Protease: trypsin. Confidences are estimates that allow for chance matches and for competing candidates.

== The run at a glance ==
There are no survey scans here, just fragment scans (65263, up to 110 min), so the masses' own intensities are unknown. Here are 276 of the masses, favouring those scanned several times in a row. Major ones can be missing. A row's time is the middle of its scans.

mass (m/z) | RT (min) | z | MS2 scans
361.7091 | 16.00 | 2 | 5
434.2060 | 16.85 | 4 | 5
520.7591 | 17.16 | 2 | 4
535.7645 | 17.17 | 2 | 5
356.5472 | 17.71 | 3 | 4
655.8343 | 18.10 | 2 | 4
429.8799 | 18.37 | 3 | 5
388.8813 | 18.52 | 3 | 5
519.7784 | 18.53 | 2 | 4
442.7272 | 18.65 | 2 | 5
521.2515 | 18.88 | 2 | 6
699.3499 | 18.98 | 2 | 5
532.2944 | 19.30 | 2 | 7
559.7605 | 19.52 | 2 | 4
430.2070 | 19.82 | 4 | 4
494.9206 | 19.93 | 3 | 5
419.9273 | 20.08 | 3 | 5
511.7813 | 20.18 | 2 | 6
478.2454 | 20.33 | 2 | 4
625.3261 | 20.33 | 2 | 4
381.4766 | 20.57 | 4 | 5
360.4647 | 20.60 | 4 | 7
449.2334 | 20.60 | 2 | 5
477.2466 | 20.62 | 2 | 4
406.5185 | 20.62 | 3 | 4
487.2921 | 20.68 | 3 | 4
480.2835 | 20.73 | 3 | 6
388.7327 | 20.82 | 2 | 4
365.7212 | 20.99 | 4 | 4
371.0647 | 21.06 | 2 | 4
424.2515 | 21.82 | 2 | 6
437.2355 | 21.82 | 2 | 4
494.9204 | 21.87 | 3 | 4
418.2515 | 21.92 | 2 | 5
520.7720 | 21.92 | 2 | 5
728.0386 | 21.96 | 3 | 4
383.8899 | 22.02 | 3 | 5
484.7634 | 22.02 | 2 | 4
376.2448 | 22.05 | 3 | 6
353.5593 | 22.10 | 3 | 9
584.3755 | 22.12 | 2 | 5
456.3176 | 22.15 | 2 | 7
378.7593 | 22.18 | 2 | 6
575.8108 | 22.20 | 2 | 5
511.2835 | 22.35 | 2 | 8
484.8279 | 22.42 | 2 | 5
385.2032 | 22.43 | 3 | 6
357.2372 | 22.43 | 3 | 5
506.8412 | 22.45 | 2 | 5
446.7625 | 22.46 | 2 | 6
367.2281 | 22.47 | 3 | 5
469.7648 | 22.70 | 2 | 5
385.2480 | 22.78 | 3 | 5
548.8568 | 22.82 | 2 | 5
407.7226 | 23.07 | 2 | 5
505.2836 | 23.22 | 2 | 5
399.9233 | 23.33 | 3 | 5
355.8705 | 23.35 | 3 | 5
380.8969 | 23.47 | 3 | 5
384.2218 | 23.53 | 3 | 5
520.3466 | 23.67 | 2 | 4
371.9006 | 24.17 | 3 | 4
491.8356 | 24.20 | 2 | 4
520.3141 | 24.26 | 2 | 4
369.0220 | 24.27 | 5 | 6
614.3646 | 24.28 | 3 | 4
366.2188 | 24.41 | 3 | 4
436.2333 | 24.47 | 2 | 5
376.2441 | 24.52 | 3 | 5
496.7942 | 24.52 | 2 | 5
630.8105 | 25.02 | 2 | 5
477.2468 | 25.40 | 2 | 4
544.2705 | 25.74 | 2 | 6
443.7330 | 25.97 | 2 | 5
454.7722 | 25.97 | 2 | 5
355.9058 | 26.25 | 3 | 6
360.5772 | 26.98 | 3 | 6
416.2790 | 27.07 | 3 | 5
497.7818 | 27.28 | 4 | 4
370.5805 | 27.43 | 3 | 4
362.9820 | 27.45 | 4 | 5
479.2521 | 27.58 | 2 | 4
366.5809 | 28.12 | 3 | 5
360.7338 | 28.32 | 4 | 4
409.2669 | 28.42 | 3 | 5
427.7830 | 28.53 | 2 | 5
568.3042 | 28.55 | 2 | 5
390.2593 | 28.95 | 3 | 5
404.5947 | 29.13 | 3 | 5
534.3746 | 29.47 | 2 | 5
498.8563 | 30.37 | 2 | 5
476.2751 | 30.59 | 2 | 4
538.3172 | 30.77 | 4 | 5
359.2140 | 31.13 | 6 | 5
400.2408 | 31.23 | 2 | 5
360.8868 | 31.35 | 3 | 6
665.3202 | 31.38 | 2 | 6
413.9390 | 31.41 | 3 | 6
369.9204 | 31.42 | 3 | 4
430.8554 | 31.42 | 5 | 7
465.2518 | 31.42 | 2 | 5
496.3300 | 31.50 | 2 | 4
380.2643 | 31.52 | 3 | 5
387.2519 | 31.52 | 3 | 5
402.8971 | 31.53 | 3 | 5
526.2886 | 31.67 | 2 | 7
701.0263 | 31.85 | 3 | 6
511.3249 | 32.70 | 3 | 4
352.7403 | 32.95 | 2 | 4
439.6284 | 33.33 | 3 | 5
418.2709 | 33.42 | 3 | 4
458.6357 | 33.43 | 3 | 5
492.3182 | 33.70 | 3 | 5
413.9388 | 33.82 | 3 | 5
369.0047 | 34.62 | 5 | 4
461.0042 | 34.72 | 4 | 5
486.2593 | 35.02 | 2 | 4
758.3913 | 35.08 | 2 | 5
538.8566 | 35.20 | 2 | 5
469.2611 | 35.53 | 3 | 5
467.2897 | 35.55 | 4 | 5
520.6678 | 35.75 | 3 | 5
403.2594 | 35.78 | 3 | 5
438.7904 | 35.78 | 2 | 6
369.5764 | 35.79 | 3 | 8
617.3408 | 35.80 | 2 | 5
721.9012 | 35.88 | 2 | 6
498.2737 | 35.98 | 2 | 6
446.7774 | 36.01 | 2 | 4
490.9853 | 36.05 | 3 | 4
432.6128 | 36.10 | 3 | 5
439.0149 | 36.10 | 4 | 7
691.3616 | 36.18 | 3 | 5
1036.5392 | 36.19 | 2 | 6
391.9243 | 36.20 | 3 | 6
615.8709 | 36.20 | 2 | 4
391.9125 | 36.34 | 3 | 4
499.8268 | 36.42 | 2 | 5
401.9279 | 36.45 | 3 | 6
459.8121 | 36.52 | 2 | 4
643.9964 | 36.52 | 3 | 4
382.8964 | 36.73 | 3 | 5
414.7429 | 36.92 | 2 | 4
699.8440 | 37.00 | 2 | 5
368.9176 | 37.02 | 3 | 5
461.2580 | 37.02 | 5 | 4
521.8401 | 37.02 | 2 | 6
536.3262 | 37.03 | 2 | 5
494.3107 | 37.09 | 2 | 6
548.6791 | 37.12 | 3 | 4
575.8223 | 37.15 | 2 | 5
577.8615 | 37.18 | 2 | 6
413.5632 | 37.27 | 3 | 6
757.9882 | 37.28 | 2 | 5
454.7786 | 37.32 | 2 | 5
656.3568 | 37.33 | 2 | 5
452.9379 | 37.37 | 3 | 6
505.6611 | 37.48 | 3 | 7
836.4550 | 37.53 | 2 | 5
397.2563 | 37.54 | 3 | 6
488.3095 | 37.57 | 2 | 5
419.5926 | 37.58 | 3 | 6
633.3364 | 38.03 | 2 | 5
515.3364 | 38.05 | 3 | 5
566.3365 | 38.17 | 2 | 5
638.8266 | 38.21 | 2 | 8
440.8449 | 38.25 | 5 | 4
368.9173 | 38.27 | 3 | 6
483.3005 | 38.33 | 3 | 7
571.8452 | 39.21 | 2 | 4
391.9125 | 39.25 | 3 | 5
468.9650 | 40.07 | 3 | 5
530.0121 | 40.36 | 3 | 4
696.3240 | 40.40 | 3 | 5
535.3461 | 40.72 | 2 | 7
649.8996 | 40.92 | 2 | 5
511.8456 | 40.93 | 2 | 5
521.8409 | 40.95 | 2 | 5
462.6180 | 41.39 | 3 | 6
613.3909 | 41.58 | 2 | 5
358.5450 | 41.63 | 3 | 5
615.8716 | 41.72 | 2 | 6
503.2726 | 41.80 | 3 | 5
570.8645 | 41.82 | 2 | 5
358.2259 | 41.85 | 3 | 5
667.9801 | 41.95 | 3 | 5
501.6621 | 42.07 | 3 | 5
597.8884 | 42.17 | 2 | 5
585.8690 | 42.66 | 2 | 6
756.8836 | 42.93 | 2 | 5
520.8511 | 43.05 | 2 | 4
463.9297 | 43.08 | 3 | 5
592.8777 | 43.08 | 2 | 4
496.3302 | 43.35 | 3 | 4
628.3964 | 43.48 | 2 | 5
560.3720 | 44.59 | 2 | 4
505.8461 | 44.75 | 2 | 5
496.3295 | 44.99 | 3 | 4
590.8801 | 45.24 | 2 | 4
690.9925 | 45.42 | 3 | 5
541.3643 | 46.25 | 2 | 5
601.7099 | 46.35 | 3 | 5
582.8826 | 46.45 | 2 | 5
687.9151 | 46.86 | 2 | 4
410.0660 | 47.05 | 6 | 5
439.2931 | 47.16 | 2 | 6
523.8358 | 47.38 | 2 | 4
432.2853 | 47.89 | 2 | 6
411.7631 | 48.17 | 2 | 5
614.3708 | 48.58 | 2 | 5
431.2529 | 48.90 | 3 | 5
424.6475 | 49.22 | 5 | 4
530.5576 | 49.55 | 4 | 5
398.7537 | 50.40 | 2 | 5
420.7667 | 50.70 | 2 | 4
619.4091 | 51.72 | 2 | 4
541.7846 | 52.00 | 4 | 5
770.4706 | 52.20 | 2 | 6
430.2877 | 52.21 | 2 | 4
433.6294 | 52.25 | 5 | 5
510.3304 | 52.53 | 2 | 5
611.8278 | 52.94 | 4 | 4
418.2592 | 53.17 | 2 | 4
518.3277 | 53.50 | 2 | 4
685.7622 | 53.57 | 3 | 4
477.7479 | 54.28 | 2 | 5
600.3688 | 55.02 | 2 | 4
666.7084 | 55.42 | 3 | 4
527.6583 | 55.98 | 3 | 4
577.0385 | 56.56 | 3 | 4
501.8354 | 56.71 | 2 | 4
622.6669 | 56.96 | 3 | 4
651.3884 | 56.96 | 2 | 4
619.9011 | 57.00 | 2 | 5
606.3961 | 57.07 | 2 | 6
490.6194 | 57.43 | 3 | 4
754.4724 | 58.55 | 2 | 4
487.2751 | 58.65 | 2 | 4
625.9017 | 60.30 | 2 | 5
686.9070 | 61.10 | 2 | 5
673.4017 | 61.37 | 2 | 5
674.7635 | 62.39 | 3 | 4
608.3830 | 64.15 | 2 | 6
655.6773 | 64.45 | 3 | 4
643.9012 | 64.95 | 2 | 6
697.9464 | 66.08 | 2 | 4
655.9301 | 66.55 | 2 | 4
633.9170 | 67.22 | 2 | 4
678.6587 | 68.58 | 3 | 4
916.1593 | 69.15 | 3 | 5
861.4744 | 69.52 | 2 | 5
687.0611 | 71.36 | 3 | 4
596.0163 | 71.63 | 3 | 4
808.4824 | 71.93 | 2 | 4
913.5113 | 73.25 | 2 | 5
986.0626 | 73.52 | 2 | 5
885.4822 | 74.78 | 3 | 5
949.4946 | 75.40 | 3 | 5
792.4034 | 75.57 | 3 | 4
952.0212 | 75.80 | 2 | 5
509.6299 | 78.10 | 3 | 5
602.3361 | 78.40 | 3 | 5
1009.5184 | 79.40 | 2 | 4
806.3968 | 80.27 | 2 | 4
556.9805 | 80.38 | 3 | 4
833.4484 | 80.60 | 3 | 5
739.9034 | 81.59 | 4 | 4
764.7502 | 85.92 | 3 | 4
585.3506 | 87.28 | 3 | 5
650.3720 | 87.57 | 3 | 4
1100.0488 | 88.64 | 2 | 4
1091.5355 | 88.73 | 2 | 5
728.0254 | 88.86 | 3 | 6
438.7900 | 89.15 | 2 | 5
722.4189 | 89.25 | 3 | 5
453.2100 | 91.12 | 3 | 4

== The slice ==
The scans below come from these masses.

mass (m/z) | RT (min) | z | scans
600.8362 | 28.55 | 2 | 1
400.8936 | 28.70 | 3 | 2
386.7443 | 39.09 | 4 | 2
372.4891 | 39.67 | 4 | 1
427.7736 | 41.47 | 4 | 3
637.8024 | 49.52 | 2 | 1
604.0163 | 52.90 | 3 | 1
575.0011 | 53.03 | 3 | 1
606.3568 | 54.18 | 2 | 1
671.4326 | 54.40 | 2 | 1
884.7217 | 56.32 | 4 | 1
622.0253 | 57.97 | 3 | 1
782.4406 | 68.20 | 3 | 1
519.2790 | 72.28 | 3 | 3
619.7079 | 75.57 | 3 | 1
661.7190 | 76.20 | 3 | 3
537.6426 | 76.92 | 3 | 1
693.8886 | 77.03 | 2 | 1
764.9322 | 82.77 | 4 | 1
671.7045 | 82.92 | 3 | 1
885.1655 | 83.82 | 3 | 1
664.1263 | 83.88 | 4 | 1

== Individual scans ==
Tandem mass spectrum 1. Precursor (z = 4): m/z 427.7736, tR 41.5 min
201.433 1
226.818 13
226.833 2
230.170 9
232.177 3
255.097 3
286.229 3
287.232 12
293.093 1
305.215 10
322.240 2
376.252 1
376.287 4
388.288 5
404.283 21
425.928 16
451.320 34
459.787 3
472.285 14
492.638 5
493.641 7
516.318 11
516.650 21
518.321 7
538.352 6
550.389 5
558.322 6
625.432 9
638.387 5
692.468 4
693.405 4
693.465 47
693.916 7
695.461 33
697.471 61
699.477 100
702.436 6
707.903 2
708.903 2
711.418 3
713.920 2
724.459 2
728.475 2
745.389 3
Rank 1: unknown

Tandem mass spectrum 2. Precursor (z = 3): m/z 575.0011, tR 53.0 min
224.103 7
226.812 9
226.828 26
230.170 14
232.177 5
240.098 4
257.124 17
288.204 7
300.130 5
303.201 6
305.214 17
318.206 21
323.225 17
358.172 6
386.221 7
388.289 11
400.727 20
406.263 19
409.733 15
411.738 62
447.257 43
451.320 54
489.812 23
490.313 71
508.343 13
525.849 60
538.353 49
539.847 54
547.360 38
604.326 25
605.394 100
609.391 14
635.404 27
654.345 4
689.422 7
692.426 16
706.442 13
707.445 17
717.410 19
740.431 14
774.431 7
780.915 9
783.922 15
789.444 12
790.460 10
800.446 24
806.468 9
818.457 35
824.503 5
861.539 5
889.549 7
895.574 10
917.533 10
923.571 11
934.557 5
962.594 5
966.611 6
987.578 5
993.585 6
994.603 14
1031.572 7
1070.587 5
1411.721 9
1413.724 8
Rank 1: (+304.21)-Q(-17.03)TSLTVNGPSK(+304.21)
P(correct): 65%
Other candidates: other, 35%
Assigned peaks: 451.32: y1 +K(+304.21) | 538.35: y2 +S | 635.40: y3 +P | 318.21: y3++ | 692.43: y4 +G | 806.47: y5 +N | 604.33: b3 +(+304.21)-Q(-17.03)TS | 717.41: b4 +L | 818.46: b5 +T | 917.53: b6 +V | 1031.57: b7 +N | 789.44: y5-NH3 | 800.45: b5-H2O | 1070.59: b8-H2O | 790.46: a5 | 305.21: intact tag

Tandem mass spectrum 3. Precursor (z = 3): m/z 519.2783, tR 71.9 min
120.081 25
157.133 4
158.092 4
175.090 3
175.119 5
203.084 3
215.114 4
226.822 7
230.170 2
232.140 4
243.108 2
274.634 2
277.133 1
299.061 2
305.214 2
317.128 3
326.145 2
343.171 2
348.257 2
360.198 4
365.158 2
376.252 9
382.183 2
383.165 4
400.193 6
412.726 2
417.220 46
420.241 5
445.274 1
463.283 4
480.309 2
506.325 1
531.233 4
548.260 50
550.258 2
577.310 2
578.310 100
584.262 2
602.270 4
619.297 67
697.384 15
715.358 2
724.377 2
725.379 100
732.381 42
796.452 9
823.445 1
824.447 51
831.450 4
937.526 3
Rank 1: (+304.21)-ASDFVLAMGQGR
P(correct): 99%
Assigned peaks: 175.12: y1 +R | 232.14: y2 +G | 360.20: y3 +Q | 417.22: y4 +G | 548.26: y5 +M | 274.63: y5++ | 619.30: y6 +A | 732.38: y7 +L | 831.45: y8 +V | 376.25: b1 +(+304.21)-A | 463.28: b2 +S | 578.31: b3 +D | 725.38: b4 +F | 824.45: b5 +V | 937.53: b6 +L | 158.09: y1-NH3 | 215.11: y2-NH3 | 343.17: y3-NH3 | 400.19: y4-NH3 | 531.23: y5-NH3 | 602.27: y6-NH3 | 715.36: y7-NH3 | 445.27: b2-H2O | 348.26: a1 | 697.38: a4 | 796.45: a5 | 175.09: int. AM-CO | 203.08: int. AM | 243.11: int. GQG | 317.13: int. MGQ | 120.08: F immonium | 305.21: intact tag

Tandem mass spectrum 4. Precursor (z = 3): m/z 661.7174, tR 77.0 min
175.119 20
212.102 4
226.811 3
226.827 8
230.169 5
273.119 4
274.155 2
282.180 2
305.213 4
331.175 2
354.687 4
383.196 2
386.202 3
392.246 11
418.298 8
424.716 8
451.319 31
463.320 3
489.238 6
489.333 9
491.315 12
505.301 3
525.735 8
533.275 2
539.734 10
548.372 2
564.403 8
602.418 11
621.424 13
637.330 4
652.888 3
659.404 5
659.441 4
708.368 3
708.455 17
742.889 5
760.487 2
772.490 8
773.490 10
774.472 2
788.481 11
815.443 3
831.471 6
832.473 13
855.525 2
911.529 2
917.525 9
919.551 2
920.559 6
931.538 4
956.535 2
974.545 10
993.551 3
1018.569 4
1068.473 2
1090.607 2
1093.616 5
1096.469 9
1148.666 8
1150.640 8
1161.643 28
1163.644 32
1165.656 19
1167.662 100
Rank 1: (+304.21)-IALGEEGPGFSGIK(+304.21)
P(correct): 80%
Other candidates: (+304.21)-LAIGEEGPGFSGLK(+304.21), 15%
These differ only by I and L, which have the same mass.
Assigned peaks, taking the likeliest candidate: 451.32: y1 +K(+304.21) | 564.40: y2 +I | 621.42: y3 +G | 708.46: y4 +S | 855.53: y5 +F | 505.30: y7++ +PG | 418.30: b1 +(+304.21)-I | 489.33: b2 +A | 602.42: b3 +L | 659.44: b4 +G | 788.48: b5 +E | 917.53: b6 +E | 974.55: b7 +G | 956.54: b7-H2O | 760.49: a5 | 212.10: int. GPG | 305.21: intact tag
Probable second peptide in the scan: (+304.21)-SVPAIFLDR, 2+, precursor 661.39. Ions: 175.12: y1 | 491.32: b2 | 659.40: b4 | 772.49: b5 | 831.47: y7 | 919.55: b6

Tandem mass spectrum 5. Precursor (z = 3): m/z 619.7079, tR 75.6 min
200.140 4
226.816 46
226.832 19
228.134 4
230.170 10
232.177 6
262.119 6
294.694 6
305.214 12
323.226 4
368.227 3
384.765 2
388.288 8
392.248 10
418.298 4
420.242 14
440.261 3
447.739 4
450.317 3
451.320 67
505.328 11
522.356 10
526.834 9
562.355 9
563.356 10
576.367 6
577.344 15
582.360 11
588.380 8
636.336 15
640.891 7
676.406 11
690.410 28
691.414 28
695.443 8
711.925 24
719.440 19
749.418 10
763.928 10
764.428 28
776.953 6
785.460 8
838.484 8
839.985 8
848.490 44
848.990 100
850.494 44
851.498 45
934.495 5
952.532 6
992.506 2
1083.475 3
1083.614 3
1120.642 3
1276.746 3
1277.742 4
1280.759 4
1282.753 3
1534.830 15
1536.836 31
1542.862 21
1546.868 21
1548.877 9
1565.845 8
Rank 1: (+304.21)-DISK(+304.21)VEAAFIR
P(correct): 99%
Assigned peaks: 577.34: y5 | 719.44: y10++ | 420.24: b1 +(+304.21)-D | 526.83: b4++ +ISK(+304.21) | 576.37: b5++ +V | 1280.76: b6 +E | 640.89: b6++ | 676.41: b7++ +A | 711.93: b8++ +A | 785.46: b9++ +F | 776.95: b9-NH3++ | 392.25: a1 | 505.33: a2 | 305.21: intact tag
Probable second peptide in the scan: (+304.21)-AMEINAQVIMK(+304.21), 3+, precursor 619.36. Ions: 451.32: y1 | 582.36: y2 | 636.34: b3 | 695.44: y3 | 749.42: b4 | 934.50: b6

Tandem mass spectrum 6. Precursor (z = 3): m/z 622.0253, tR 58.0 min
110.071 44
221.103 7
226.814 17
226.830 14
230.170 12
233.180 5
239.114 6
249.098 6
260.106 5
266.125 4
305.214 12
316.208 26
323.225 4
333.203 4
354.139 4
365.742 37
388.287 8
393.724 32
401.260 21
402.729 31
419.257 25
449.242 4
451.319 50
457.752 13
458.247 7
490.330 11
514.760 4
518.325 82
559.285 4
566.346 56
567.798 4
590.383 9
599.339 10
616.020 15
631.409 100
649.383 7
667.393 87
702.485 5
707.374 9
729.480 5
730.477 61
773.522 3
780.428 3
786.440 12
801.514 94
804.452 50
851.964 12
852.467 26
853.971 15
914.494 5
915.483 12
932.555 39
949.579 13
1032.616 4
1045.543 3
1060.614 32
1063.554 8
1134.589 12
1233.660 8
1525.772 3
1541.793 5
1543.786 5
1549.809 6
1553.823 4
Rank 1: (+304.21)-NVIVAMQHTDK(+304.21)
P(correct): 99%
Assigned peaks: 451.32: y1 +K(+304.21) | 566.35: y2 +D | 667.39: y3 +T | 804.45: y4 +H | 402.73: y4++ | 1063.55: y6 +MQ | 1134.59: y7 +A | 567.80: y7++ | 1233.66: y8 +V | 419.26: b1 +(+304.21)-N | 518.33: b2 +V | 631.41: b3 +I | 730.48: b4 +V | 801.51: b5 +A | 932.56: b6 +M | 1060.61: b7 +Q | 599.34: b8++ +H | 707.37: b10++ +TD | 649.38: y3-H2O | 786.44: y4-H2O | 393.72: y4-H2O++ | 914.49: y5-H2O | 915.48: y5-NH3 | 457.75: y5-H2O++ | 458.25: y5-NH3++ | 1045.54: y6-H2O | 559.29: y7-NH3++ | 490.33: a2 | 702.49: a4 | 773.52: a5 | 1032.62: a7 | 616.02: precursor-H2O+++ | 221.10: int. HT-H2O | 239.11: int. HT | 260.11: int. MQ | 266.13: int. QH | 354.14: int. HTD | 110.07: H immonium | 305.21: intact tag

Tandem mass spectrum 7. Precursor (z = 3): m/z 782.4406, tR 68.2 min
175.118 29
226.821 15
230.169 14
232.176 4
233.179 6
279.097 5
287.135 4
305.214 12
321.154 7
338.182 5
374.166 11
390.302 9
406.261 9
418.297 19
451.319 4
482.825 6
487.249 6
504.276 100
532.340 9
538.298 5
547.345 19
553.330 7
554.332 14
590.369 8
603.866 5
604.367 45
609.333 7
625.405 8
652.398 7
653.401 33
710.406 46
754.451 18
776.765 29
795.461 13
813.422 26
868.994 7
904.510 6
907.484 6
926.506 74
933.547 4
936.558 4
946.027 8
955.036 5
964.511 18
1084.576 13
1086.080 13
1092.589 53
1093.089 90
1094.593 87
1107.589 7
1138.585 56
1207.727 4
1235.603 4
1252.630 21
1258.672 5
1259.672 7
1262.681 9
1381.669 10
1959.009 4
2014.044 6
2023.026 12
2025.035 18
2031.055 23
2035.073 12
Rank 1: (+304.21)-LNK(+304.21)ENPDIGFATVYR
P(correct): 99%
Assigned peaks: 175.12: y1 +R | 338.18: y2 +Y | 538.30: y4 +TV | 609.33: y5 +A | 813.42: y7 +GF | 926.51: y8 +I | 1138.59: y10 +PD | 1252.63: y11 +N | 1381.67: y12 +E | 907.48: y13++ +K(+304.21) | 964.51: y14++ +N | 418.30: b1 +(+304.21)-L | 532.34: b2 +N | 482.83: b3++ +K(+304.21) | 547.35: b4++ +E | 1207.73: b5 +N | 604.37: b5++ | 710.41: b7++ +PD | 795.46: b9++ +IG | 868.99: b10++ +F | 904.51: b11++ +A | 955.04: b12++ +T | 321.15: y2-NH3 | 1235.60: y11-NH3 | 946.03: b12-H2O++ | 390.30: a1 | 776.77: precursor-NH3+++ | 305.21: intact tag

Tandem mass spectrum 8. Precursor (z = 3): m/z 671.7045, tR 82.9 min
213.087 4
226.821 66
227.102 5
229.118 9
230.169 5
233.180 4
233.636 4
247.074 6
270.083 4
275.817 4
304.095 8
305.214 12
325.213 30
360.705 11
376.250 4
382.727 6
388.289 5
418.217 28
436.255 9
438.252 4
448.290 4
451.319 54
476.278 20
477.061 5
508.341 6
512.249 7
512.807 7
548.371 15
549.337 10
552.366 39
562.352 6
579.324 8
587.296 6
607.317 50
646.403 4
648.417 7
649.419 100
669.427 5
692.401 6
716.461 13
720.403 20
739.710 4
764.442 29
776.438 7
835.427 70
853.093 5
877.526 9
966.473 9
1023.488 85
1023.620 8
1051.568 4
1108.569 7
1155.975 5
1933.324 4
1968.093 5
Rank 1: (+304.21)-GNMIDMGILDPTK(+304.21)
P(correct): 99%
Assigned peaks: 451.32: y1 +K(+304.21) | 552.37: y2 +T | 649.42: y3 +P | 325.21: y3++ | 764.44: y4 +D | 382.73: y4++ | 877.53: y5 +L | 476.28: b2 +(+304.21)-GN | 607.32: b3 +M | 720.40: b4 +I | 835.43: b5 +D | 966.47: b6 +M | 1023.49: b7 +G | 579.32: a3 | 692.40: a4 | 213.09: int. DP | 229.12: int. ID | 247.07: int. DM | 304.10: int. DMG | 305.21: intact tag

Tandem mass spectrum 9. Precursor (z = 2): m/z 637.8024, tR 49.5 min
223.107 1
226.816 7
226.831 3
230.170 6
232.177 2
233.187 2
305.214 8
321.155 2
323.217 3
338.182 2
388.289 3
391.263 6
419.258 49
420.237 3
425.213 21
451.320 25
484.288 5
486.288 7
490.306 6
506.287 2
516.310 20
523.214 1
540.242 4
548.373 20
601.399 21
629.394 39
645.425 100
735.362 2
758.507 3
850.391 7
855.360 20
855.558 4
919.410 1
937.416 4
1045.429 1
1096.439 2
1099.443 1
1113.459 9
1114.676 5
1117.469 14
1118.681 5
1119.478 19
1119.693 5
Rank 1: (+304.21)-DWEDSYR
P(correct): 90%
Assigned peaks: 338.18: y2 +YR | 425.21: y3 +S | 540.24: y4 +D | 855.36: y6 +WE | 420.24: b1 +(+304.21)-D | 735.36: b3 +WE | 850.39: b4 +D | 937.42: b5 +S | 321.16: y2-NH3 | 523.21: y4-NH3 | 919.41: b5-H2O | 305.21: intact tag

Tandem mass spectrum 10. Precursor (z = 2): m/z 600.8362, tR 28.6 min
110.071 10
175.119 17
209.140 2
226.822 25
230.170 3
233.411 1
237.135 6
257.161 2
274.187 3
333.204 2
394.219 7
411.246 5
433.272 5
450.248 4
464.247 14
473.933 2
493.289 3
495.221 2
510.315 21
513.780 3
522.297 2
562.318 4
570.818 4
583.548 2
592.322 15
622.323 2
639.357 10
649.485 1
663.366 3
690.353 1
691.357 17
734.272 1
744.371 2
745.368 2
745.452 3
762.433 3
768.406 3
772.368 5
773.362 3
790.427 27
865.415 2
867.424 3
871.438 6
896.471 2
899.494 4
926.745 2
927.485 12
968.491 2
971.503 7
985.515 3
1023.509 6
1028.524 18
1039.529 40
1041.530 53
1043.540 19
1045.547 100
Rank 1: (+304.21)-QEEVHVR
P(correct): 99%
Assigned peaks: 175.12: y1 +R | 274.19: y2 +V | 411.25: y3 +H | 510.32: y4 +V | 639.36: y5 +E | 768.41: y6 +E | 433.27: b1 +(+304.21)-Q | 562.32: b2 +E | 691.36: b3 +E | 790.43: b4 +V | 927.49: b5 +H | 464.25: b5++ | 513.78: b6++ +V | 257.16: y2-NH3 | 394.22: y3-NH3 | 493.29: y4-NH3 | 663.37: a3 | 762.43: a4 | 899.49: a5 | 592.32: precursor-NH3++ | 495.22: int. EEVH | 110.07: H immonium

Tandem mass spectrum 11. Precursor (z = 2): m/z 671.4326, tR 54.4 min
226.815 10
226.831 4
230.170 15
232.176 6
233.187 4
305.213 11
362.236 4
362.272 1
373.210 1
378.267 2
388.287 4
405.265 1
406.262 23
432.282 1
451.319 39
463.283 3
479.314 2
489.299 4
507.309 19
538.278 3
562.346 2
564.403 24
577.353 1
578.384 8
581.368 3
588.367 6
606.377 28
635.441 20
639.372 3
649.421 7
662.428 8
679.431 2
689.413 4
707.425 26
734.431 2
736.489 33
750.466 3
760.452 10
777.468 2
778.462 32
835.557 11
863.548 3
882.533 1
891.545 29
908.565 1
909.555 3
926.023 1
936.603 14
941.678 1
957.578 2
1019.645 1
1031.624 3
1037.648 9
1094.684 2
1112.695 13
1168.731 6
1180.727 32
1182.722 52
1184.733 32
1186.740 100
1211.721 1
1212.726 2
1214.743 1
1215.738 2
Rank 1: (+304.21)-TTVTALK(+304.21)
P(correct): 99%
Assigned peaks: 451.32: y1 +K(+304.21) | 564.40: y2 +L | 635.44: y3 +A | 736.49: y4 +T | 835.56: y5 +V | 936.60: y6 +T | 406.26: b1 +(+304.21)-T | 507.31: b2 +T | 606.38: b3 +V | 707.43: b4 +T | 778.46: b5 +A | 891.55: b6 +L | 489.30: b2-H2O | 588.37: b3-H2O | 689.41: b4-H2O | 760.45: b5-H2O | 378.27: a1 | 479.31: a2 | 578.38: a3 | 679.43: a4 | 750.47: a5 | 863.55: a6 | 662.43: precursor-H2O++ | 373.21: int. TVTA | 305.21: intact tag

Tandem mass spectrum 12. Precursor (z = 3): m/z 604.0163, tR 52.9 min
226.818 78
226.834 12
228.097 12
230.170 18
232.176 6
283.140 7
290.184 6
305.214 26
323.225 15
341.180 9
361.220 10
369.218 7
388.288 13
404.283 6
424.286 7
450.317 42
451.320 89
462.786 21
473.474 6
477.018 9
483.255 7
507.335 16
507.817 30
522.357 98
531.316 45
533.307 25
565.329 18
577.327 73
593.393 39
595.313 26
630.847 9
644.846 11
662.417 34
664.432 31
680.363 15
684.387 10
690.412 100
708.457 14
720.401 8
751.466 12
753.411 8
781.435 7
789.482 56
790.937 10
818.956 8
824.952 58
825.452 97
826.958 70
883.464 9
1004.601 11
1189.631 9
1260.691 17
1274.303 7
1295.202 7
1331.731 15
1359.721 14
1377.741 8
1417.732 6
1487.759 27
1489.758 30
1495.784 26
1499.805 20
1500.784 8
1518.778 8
Rank 1: (+304.21)-FREYTTSVAK(+304.21)
P(correct): 95%
Assigned peaks: 451.32: y1 +K(+304.21) | 522.36: y2 +A | 708.46: y4 +SV | 369.22: b3++ +(+304.21)-FRE | 595.31: b7++ | 644.85: b8++ +V | 1359.72: b9 +A | 680.36: b9++ | 720.40: b3-NH3 | 883.46: b4-NH3 | 424.29: a1 | 1331.73: a9 | 305.21: intact tag

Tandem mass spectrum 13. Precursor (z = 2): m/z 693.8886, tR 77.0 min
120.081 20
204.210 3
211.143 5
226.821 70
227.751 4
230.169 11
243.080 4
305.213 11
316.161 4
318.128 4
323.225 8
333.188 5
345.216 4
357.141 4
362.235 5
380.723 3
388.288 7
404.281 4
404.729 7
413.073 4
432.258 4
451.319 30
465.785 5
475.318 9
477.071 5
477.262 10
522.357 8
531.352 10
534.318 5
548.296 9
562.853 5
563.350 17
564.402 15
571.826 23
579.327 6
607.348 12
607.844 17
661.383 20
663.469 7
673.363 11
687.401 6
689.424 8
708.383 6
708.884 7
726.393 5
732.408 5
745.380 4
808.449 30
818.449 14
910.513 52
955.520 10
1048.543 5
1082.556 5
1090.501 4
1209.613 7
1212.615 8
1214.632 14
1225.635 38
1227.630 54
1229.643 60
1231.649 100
Rank 1: (+304.21)-GDAIFFVTGR
P(correct): 99%
Assigned peaks: 333.19: y3 +TGR | 432.26: y4 +V | 579.33: y5 +F | 726.39: y6 +F | 910.51: y8 +AI | 362.24: b1 +(+304.21)-G | 477.26: b2 +D | 548.30: b3 +A | 661.38: b4 +I | 808.45: b5 +F | 955.52: b6 +F | 316.16: y3-NH3 | 708.38: y6-H2O | 120.08: F immonium | 305.21: intact tag

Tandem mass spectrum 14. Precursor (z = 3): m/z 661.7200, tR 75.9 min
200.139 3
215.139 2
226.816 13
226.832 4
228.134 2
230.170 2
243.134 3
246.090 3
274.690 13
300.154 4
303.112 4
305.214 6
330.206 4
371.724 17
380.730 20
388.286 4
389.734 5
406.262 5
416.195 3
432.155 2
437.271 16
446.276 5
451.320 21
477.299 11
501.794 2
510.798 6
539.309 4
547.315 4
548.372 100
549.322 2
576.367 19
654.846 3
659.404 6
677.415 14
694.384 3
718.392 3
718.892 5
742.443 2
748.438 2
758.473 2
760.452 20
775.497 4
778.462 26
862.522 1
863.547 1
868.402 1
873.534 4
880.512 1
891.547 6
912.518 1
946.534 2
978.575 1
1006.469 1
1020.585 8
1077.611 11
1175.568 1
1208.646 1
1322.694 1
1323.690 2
Rank 1: (+304.21)-TAVTTLEGMNLPK(+304.21)
P(correct): 99%
Assigned peaks: 451.32: y1 +K(+304.21) | 548.37: y2 +P | 274.69: y2++ | 775.50: y4 +NL | 406.26: b1 +(+304.21)-T | 477.30: b2 +A | 576.37: b3 +V | 677.42: b4 +T | 778.46: b5 +T | 891.55: b6 +L | 1020.59: b7 +E | 1077.61: b8 +G | 1208.65: b9 +M | 1322.69: b10 +N | 758.47: y4-NH3 | 946.53: y6-NH3 | 659.40: b4-H2O | 760.45: b5-H2O | 873.53: b6-H2O | 863.55: a6 | 200.14: int. NL-CO | 215.14: int. TL | 228.13: int. NL | 243.13: int. LE | 246.09: int. MN | 300.15: int. LEG | 303.11: int. GMN | 416.20: int. GMNL | 432.16: int. EGMN | 305.21: intact tag | 1323.69: b10 13C

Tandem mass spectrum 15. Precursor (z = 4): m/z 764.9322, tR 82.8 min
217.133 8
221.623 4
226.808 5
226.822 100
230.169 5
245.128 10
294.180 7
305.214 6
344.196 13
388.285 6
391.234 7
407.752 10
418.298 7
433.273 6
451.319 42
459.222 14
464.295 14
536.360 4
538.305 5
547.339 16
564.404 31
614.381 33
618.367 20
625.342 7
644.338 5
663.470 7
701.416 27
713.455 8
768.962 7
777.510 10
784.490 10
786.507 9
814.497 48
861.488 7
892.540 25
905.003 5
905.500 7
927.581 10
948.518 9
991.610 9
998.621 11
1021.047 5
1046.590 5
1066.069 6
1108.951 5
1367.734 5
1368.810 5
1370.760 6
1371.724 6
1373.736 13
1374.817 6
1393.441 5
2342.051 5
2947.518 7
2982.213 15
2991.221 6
Rank 1: (+304.21)-IEPGLLAYSSGEGK(+304.21)DFAVYK(+304.21)
P(correct): 99%
Assigned peaks: 451.32: y1 +K(+304.21) | 614.38: y2 +Y | 713.46: y3 +V | 784.49: y4 +A | 1046.59: y6 +DF | 861.49: y10++ | 905.00: y11++ +S | 948.52: y12++ +S | 418.30: b1 +(+304.21)-I | 547.34: b2 +E | 701.42: b4 +PG | 814.50: b5 +L | 927.58: b6 +L | 998.62: b7 +A | 1021.05: y13-H2O++ | 786.51: a5 | 305.21: intact tag | 905.50: y11++ 13C

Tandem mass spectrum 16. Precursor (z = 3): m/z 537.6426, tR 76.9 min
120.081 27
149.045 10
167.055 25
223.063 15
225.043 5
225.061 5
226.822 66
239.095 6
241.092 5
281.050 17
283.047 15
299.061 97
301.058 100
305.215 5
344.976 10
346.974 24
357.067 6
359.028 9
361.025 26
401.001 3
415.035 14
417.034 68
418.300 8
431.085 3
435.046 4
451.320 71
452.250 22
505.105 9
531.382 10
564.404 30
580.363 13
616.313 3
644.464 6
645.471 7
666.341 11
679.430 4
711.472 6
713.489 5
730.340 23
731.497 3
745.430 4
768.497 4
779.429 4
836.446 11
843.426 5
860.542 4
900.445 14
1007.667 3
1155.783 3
Rank 1: (+304.21)-M(+15.99)YDLGFIK(+304.21)
P(correct): 99%
Assigned peaks: 451.32: y1 +K(+304.21) | 564.40: y2 +I | 711.47: y3 +F | 768.50: y4 +G | 452.25: b1 +(+304.21)-M(+15.99) | 730.34: b3 +YD | 843.43: b4 +L | 900.45: b5 +G | 666.34: b3-CH4SO | 779.43: b4-CH4SO | 836.45: b5-CH4SO | 120.08: F immonium | 305.22: intact tag

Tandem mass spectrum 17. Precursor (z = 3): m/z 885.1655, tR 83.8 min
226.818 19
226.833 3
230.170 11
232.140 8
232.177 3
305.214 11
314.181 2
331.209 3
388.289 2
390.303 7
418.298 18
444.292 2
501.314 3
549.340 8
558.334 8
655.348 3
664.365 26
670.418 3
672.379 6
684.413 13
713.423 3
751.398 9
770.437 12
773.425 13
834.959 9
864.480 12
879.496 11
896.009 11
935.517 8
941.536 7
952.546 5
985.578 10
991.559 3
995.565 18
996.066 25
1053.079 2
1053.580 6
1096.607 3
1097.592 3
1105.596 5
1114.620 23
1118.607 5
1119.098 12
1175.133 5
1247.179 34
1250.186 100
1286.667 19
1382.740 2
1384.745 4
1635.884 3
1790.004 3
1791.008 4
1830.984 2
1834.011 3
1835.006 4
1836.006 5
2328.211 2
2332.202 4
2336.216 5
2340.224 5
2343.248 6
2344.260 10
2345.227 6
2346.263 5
Rank 1: (+304.21)-LMDSIAK(+304.21)GDEVLTNGGLVGR
P(correct): 99%
Assigned peaks: 232.14: y2 +GR | 331.21: y3 +V | 444.29: y4 +L | 501.31: y5 +G | 558.33: y6 +G | 672.38: y7 +N | 773.43: y8 +T | 985.58: y10 +VL | 1114.62: y11 +E | 1286.67: y13 +GD | 1790.00: y15 +AK(+304.21) | 995.57: y17++ +SI | 1053.08: y18++ +D | 1118.61: y19++ +M | 418.30: b1 +(+304.21)-L | 549.34: b2 +M | 664.37: b3 +D | 751.40: b4 +S | 864.48: b5 +I | 935.52: b6 +A | 684.41: b7++ +K(+304.21) | 770.44: b9++ +GD | 834.96: b10++ +E | 991.56: b13++ +VLT | 1105.60: b16++ +NGG | 314.18: y3-NH3 | 655.35: y7-NH3 | 1096.61: y11-H2O | 1097.59: y11-NH3 | 390.30: a1 | 879.50: precursor-NH3+++ | 305.21: intact tag | 996.07: y17++ 13C | 1053.58: y18++ 13C | 1791.01: y15 13C

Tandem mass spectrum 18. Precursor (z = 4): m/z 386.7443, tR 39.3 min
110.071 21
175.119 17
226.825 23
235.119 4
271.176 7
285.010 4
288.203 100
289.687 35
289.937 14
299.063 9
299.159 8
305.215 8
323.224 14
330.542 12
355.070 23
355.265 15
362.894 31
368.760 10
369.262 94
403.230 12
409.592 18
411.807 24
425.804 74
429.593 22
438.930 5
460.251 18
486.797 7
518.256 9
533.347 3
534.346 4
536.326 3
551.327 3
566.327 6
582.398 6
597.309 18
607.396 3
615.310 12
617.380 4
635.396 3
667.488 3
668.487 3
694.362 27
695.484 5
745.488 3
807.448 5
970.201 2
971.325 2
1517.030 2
Rank 1: (+304.21)-K(+304.21)IPHGDIR
P(correct): 99%
Assigned peaks: 175.12: y1 +R | 288.20: y2 +I | 403.23: y3 +D | 460.25: y4 +G | 597.31: y5 +H | 299.16: y5++ | 694.36: y6 +P | 807.45: y7 +I | 369.26: b1++ +(+304.21)-K(+304.21) | 425.80: b2++ +I | 271.18: y2-NH3 | 534.35: b4-NH3++ | 235.12: int. PH | 110.07: H immonium | 305.22: intact tag

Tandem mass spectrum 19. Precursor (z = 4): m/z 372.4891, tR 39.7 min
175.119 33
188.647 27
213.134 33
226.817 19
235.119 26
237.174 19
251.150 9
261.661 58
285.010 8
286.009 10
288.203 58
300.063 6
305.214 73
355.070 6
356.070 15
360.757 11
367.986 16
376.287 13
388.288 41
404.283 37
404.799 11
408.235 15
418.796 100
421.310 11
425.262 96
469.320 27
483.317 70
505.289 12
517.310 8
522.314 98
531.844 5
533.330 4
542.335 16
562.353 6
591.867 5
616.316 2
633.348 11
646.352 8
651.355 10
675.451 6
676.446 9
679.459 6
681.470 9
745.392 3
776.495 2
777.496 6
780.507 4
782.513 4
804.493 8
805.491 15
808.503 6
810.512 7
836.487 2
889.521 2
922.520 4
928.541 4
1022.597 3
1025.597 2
Rank 1: (+304.21)-VK(+304.21)EPHLR
P(correct): 99%
Assigned peaks: 175.12: y1 +R | 288.20: y2 +L | 425.26: y3 +H | 213.13: y3++ | 522.31: y4 +P | 261.66: y4++ | 651.36: y5 +E | 542.34: y6++ +K(+304.21) | 404.28: b1 +(+304.21)-V | 418.80: b2++ +K(+304.21) | 483.32: b3++ +E | 531.84: b4++ +P | 408.24: y3-NH3 | 505.29: y4-NH3 | 633.35: y5-H2O | 533.33: y6-H2O++ | 376.29: a1 | 367.99: precursor-H2O++++ | 235.12: int. PH | 251.15: int. HL | 562.35: int. K(+304.21)E | 305.21: intact tag

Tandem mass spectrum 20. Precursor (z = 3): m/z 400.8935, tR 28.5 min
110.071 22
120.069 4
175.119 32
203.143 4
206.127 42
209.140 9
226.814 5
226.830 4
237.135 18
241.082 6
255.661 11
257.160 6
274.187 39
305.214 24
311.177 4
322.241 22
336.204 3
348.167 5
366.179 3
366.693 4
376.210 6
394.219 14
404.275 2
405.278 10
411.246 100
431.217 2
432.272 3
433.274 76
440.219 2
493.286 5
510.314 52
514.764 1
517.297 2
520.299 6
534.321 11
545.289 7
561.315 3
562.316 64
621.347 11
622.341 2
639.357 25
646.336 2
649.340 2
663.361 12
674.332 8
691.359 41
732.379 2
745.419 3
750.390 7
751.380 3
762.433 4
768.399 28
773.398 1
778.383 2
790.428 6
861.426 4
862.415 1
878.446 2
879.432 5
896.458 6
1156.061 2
The same neutral mass as scan 10, in a different charge state and at about the same time. Shared peaks include scan 10's b3, b4, y1, y2, y3, y4, y5 and y6.
Rank 1: (+304.21)-QEEVHVR
P(correct): 99%
Assigned peaks: 175.12: y1 +R | 274.19: y2 +V | 411.25: y3 +H | 206.13: y3++ | 510.31: y4 +V | 255.66: y4++ | 639.36: y5 +E | 768.40: y6 +E | 433.27: b1 +(+304.21)-Q | 562.32: b2 +E | 691.36: b3 +E | 790.43: b4 +V | 257.16: y2-NH3 | 394.22: y3-NH3 | 493.29: y4-NH3 | 621.35: y5-H2O | 311.18: y5-H2O++ | 750.39: y6-H2O | 751.38: y6-NH3 | 545.29: b2-NH3 | 674.33: b3-NH3 | 773.40: b4-NH3 | 405.28: a1 | 534.32: a2 | 663.36: a3 | 762.43: a4 | 209.14: int. VH-CO | 237.14: int. VH | 336.20: int. VHV | 348.17: int. EVH-H2O | 366.18: int. EVH | 110.07: H immonium | 305.21: intact tag

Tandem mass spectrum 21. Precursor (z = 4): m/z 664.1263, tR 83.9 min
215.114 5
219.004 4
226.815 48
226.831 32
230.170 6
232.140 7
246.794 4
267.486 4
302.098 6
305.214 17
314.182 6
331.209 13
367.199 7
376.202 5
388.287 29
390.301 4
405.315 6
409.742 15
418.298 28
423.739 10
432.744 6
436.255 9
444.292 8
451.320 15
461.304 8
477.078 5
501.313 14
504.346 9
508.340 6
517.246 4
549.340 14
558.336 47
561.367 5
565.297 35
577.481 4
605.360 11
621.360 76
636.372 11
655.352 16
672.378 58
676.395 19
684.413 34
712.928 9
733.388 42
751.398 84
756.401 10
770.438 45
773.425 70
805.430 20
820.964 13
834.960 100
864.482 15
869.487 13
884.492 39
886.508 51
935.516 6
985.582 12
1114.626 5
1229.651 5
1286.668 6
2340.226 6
Same neutral mass as scan 17, in a different charge state and at about the same time. Shared peaks include that scan's y4, y5, y6, y7, y8, y10, y11 and y13.
Rank 1: (+304.21)-LMDSIAK(+304.21)GDEVLTNGGLVGR
P(correct): 98%
Assigned peaks: 232.14: y2 +GR | 331.21: y3 +V | 444.29: y4 +L | 501.31: y5 +G | 558.34: y6 +G | 672.38: y7 +N | 773.43: y8 +T | 886.51: y9 +L | 985.58: y10 +V | 1114.63: y11 +E | 1229.65: y12 +D | 1286.67: y13 +G | 418.30: b1 +(+304.21)-L | 549.34: b2 +M | 751.40: b4 +DS | 864.48: b5 +I | 935.52: b6 +A | 684.41: b7++ +K(+304.21) | 712.93: b8++ +G | 770.44: b9++ +D | 834.96: b10++ +E | 884.49: b11++ +V | 215.11: y2-NH3 | 314.18: y3-NH3 | 655.35: y7-NH3 | 756.40: y8-NH3 | 869.49: y9-NH3 | 733.39: b4-H2O | 390.30: a1 | 636.37: a3 | 302.10: int. GDE | 504.35: int. AK(+304.21) | 561.37: int. AK(+304.21)G | 605.36: int. K(+304.21)GD | 676.40: int. AK(+304.21)GD | 305.21: intact tag

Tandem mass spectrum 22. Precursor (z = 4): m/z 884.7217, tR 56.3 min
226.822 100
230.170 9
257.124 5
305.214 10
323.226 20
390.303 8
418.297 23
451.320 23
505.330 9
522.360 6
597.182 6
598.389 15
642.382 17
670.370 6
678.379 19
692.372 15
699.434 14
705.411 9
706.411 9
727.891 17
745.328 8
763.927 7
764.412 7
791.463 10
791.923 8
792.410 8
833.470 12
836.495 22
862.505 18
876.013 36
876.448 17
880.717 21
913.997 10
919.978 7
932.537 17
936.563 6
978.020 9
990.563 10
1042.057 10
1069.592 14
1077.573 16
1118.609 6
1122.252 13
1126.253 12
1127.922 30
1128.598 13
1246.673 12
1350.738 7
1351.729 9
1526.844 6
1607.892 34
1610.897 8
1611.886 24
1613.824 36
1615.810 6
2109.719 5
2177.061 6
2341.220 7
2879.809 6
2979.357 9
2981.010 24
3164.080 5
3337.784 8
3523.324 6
Rank 1: unassigned

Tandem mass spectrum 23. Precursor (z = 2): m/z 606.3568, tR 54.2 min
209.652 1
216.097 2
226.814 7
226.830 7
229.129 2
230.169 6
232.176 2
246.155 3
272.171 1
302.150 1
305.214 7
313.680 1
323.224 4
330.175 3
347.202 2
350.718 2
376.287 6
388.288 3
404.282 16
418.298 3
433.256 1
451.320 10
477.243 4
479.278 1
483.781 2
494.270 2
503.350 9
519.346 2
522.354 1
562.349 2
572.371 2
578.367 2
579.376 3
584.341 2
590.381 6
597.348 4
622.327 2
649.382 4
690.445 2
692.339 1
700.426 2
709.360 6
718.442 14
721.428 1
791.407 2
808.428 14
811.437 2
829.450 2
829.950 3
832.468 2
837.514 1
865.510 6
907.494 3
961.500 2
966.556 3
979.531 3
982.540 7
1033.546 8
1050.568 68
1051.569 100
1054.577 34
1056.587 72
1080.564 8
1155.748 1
Rank 1: (+304.21)-VVSQFTAR
P(correct): 99%
Assigned peaks: 246.16: y2 +AR | 347.20: y3 +T | 494.27: y4 +F | 622.33: y5 +Q | 709.36: y6 +S | 808.43: y7 +V | 404.28: b1 +(+304.21)-V | 503.35: b2 +V | 590.38: b3 +S | 718.44: b4 +Q | 865.51: b5 +F | 966.56: b6 +T | 229.13: y2-NH3 | 330.18: y3-NH3 | 477.24: y4-NH3 | 692.34: y6-NH3 | 791.41: y7-NH3 | 572.37: b3-H2O | 700.43: b4-H2O | 376.29: a1 | 690.45: a4 | 837.51: a5 | 597.35: precursor-H2O++ | 305.21: intact tag

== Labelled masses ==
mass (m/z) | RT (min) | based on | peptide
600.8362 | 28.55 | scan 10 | (+304.21)-QEEVHVR
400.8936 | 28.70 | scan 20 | (+304.21)-QEEVHVR
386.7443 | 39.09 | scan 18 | (+304.21)-K(+304.21)IPHGDIR
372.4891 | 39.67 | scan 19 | (+304.21)-VK(+304.21)EPHLR
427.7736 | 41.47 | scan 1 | unknown
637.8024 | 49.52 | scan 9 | (+304.21)-DWEDSYR
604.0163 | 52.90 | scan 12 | (+304.21)-FREYTTSVAK(+304.21)
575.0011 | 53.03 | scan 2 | (+304.21)-Q(-17.03)TSLTVNGPSK(+304.21) (uncertain)
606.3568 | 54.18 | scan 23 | (+304.21)-VVSQFTAR
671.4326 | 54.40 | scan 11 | (+304.21)-TTVTALK(+304.21)
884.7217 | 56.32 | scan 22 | unknown
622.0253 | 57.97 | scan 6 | (+304.21)-NVIVAMQHTDK(+304.21)
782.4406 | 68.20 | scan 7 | (+304.21)-LNK(+304.21)ENPDIGFATVYR
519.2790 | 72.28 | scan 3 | (+304.21)-ASDFVLAMGQGR
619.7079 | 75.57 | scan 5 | (+304.21)-DISK(+304.21)VEAAFIR
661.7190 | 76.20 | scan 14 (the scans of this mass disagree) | (+304.21)-TAVTTLEGMNLPK(+304.21)
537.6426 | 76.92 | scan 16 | (+304.21)-M(+15.99)YDLGFIK(+304.21)
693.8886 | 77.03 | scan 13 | (+304.21)-GDAIFFVTGR
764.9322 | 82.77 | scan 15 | (+304.21)-IEPGLLAYSSGEGK(+304.21)DFAVYK(+304.21)
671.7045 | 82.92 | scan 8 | (+304.21)-GNMIDMGILDPTK(+304.21)
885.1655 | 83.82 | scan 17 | (+304.21)-LMDSIAK(+304.21)GDEVLTNGGLVGR
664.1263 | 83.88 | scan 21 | (+304.21)-LMDSIAK(+304.21)GDEVLTNGGLVGR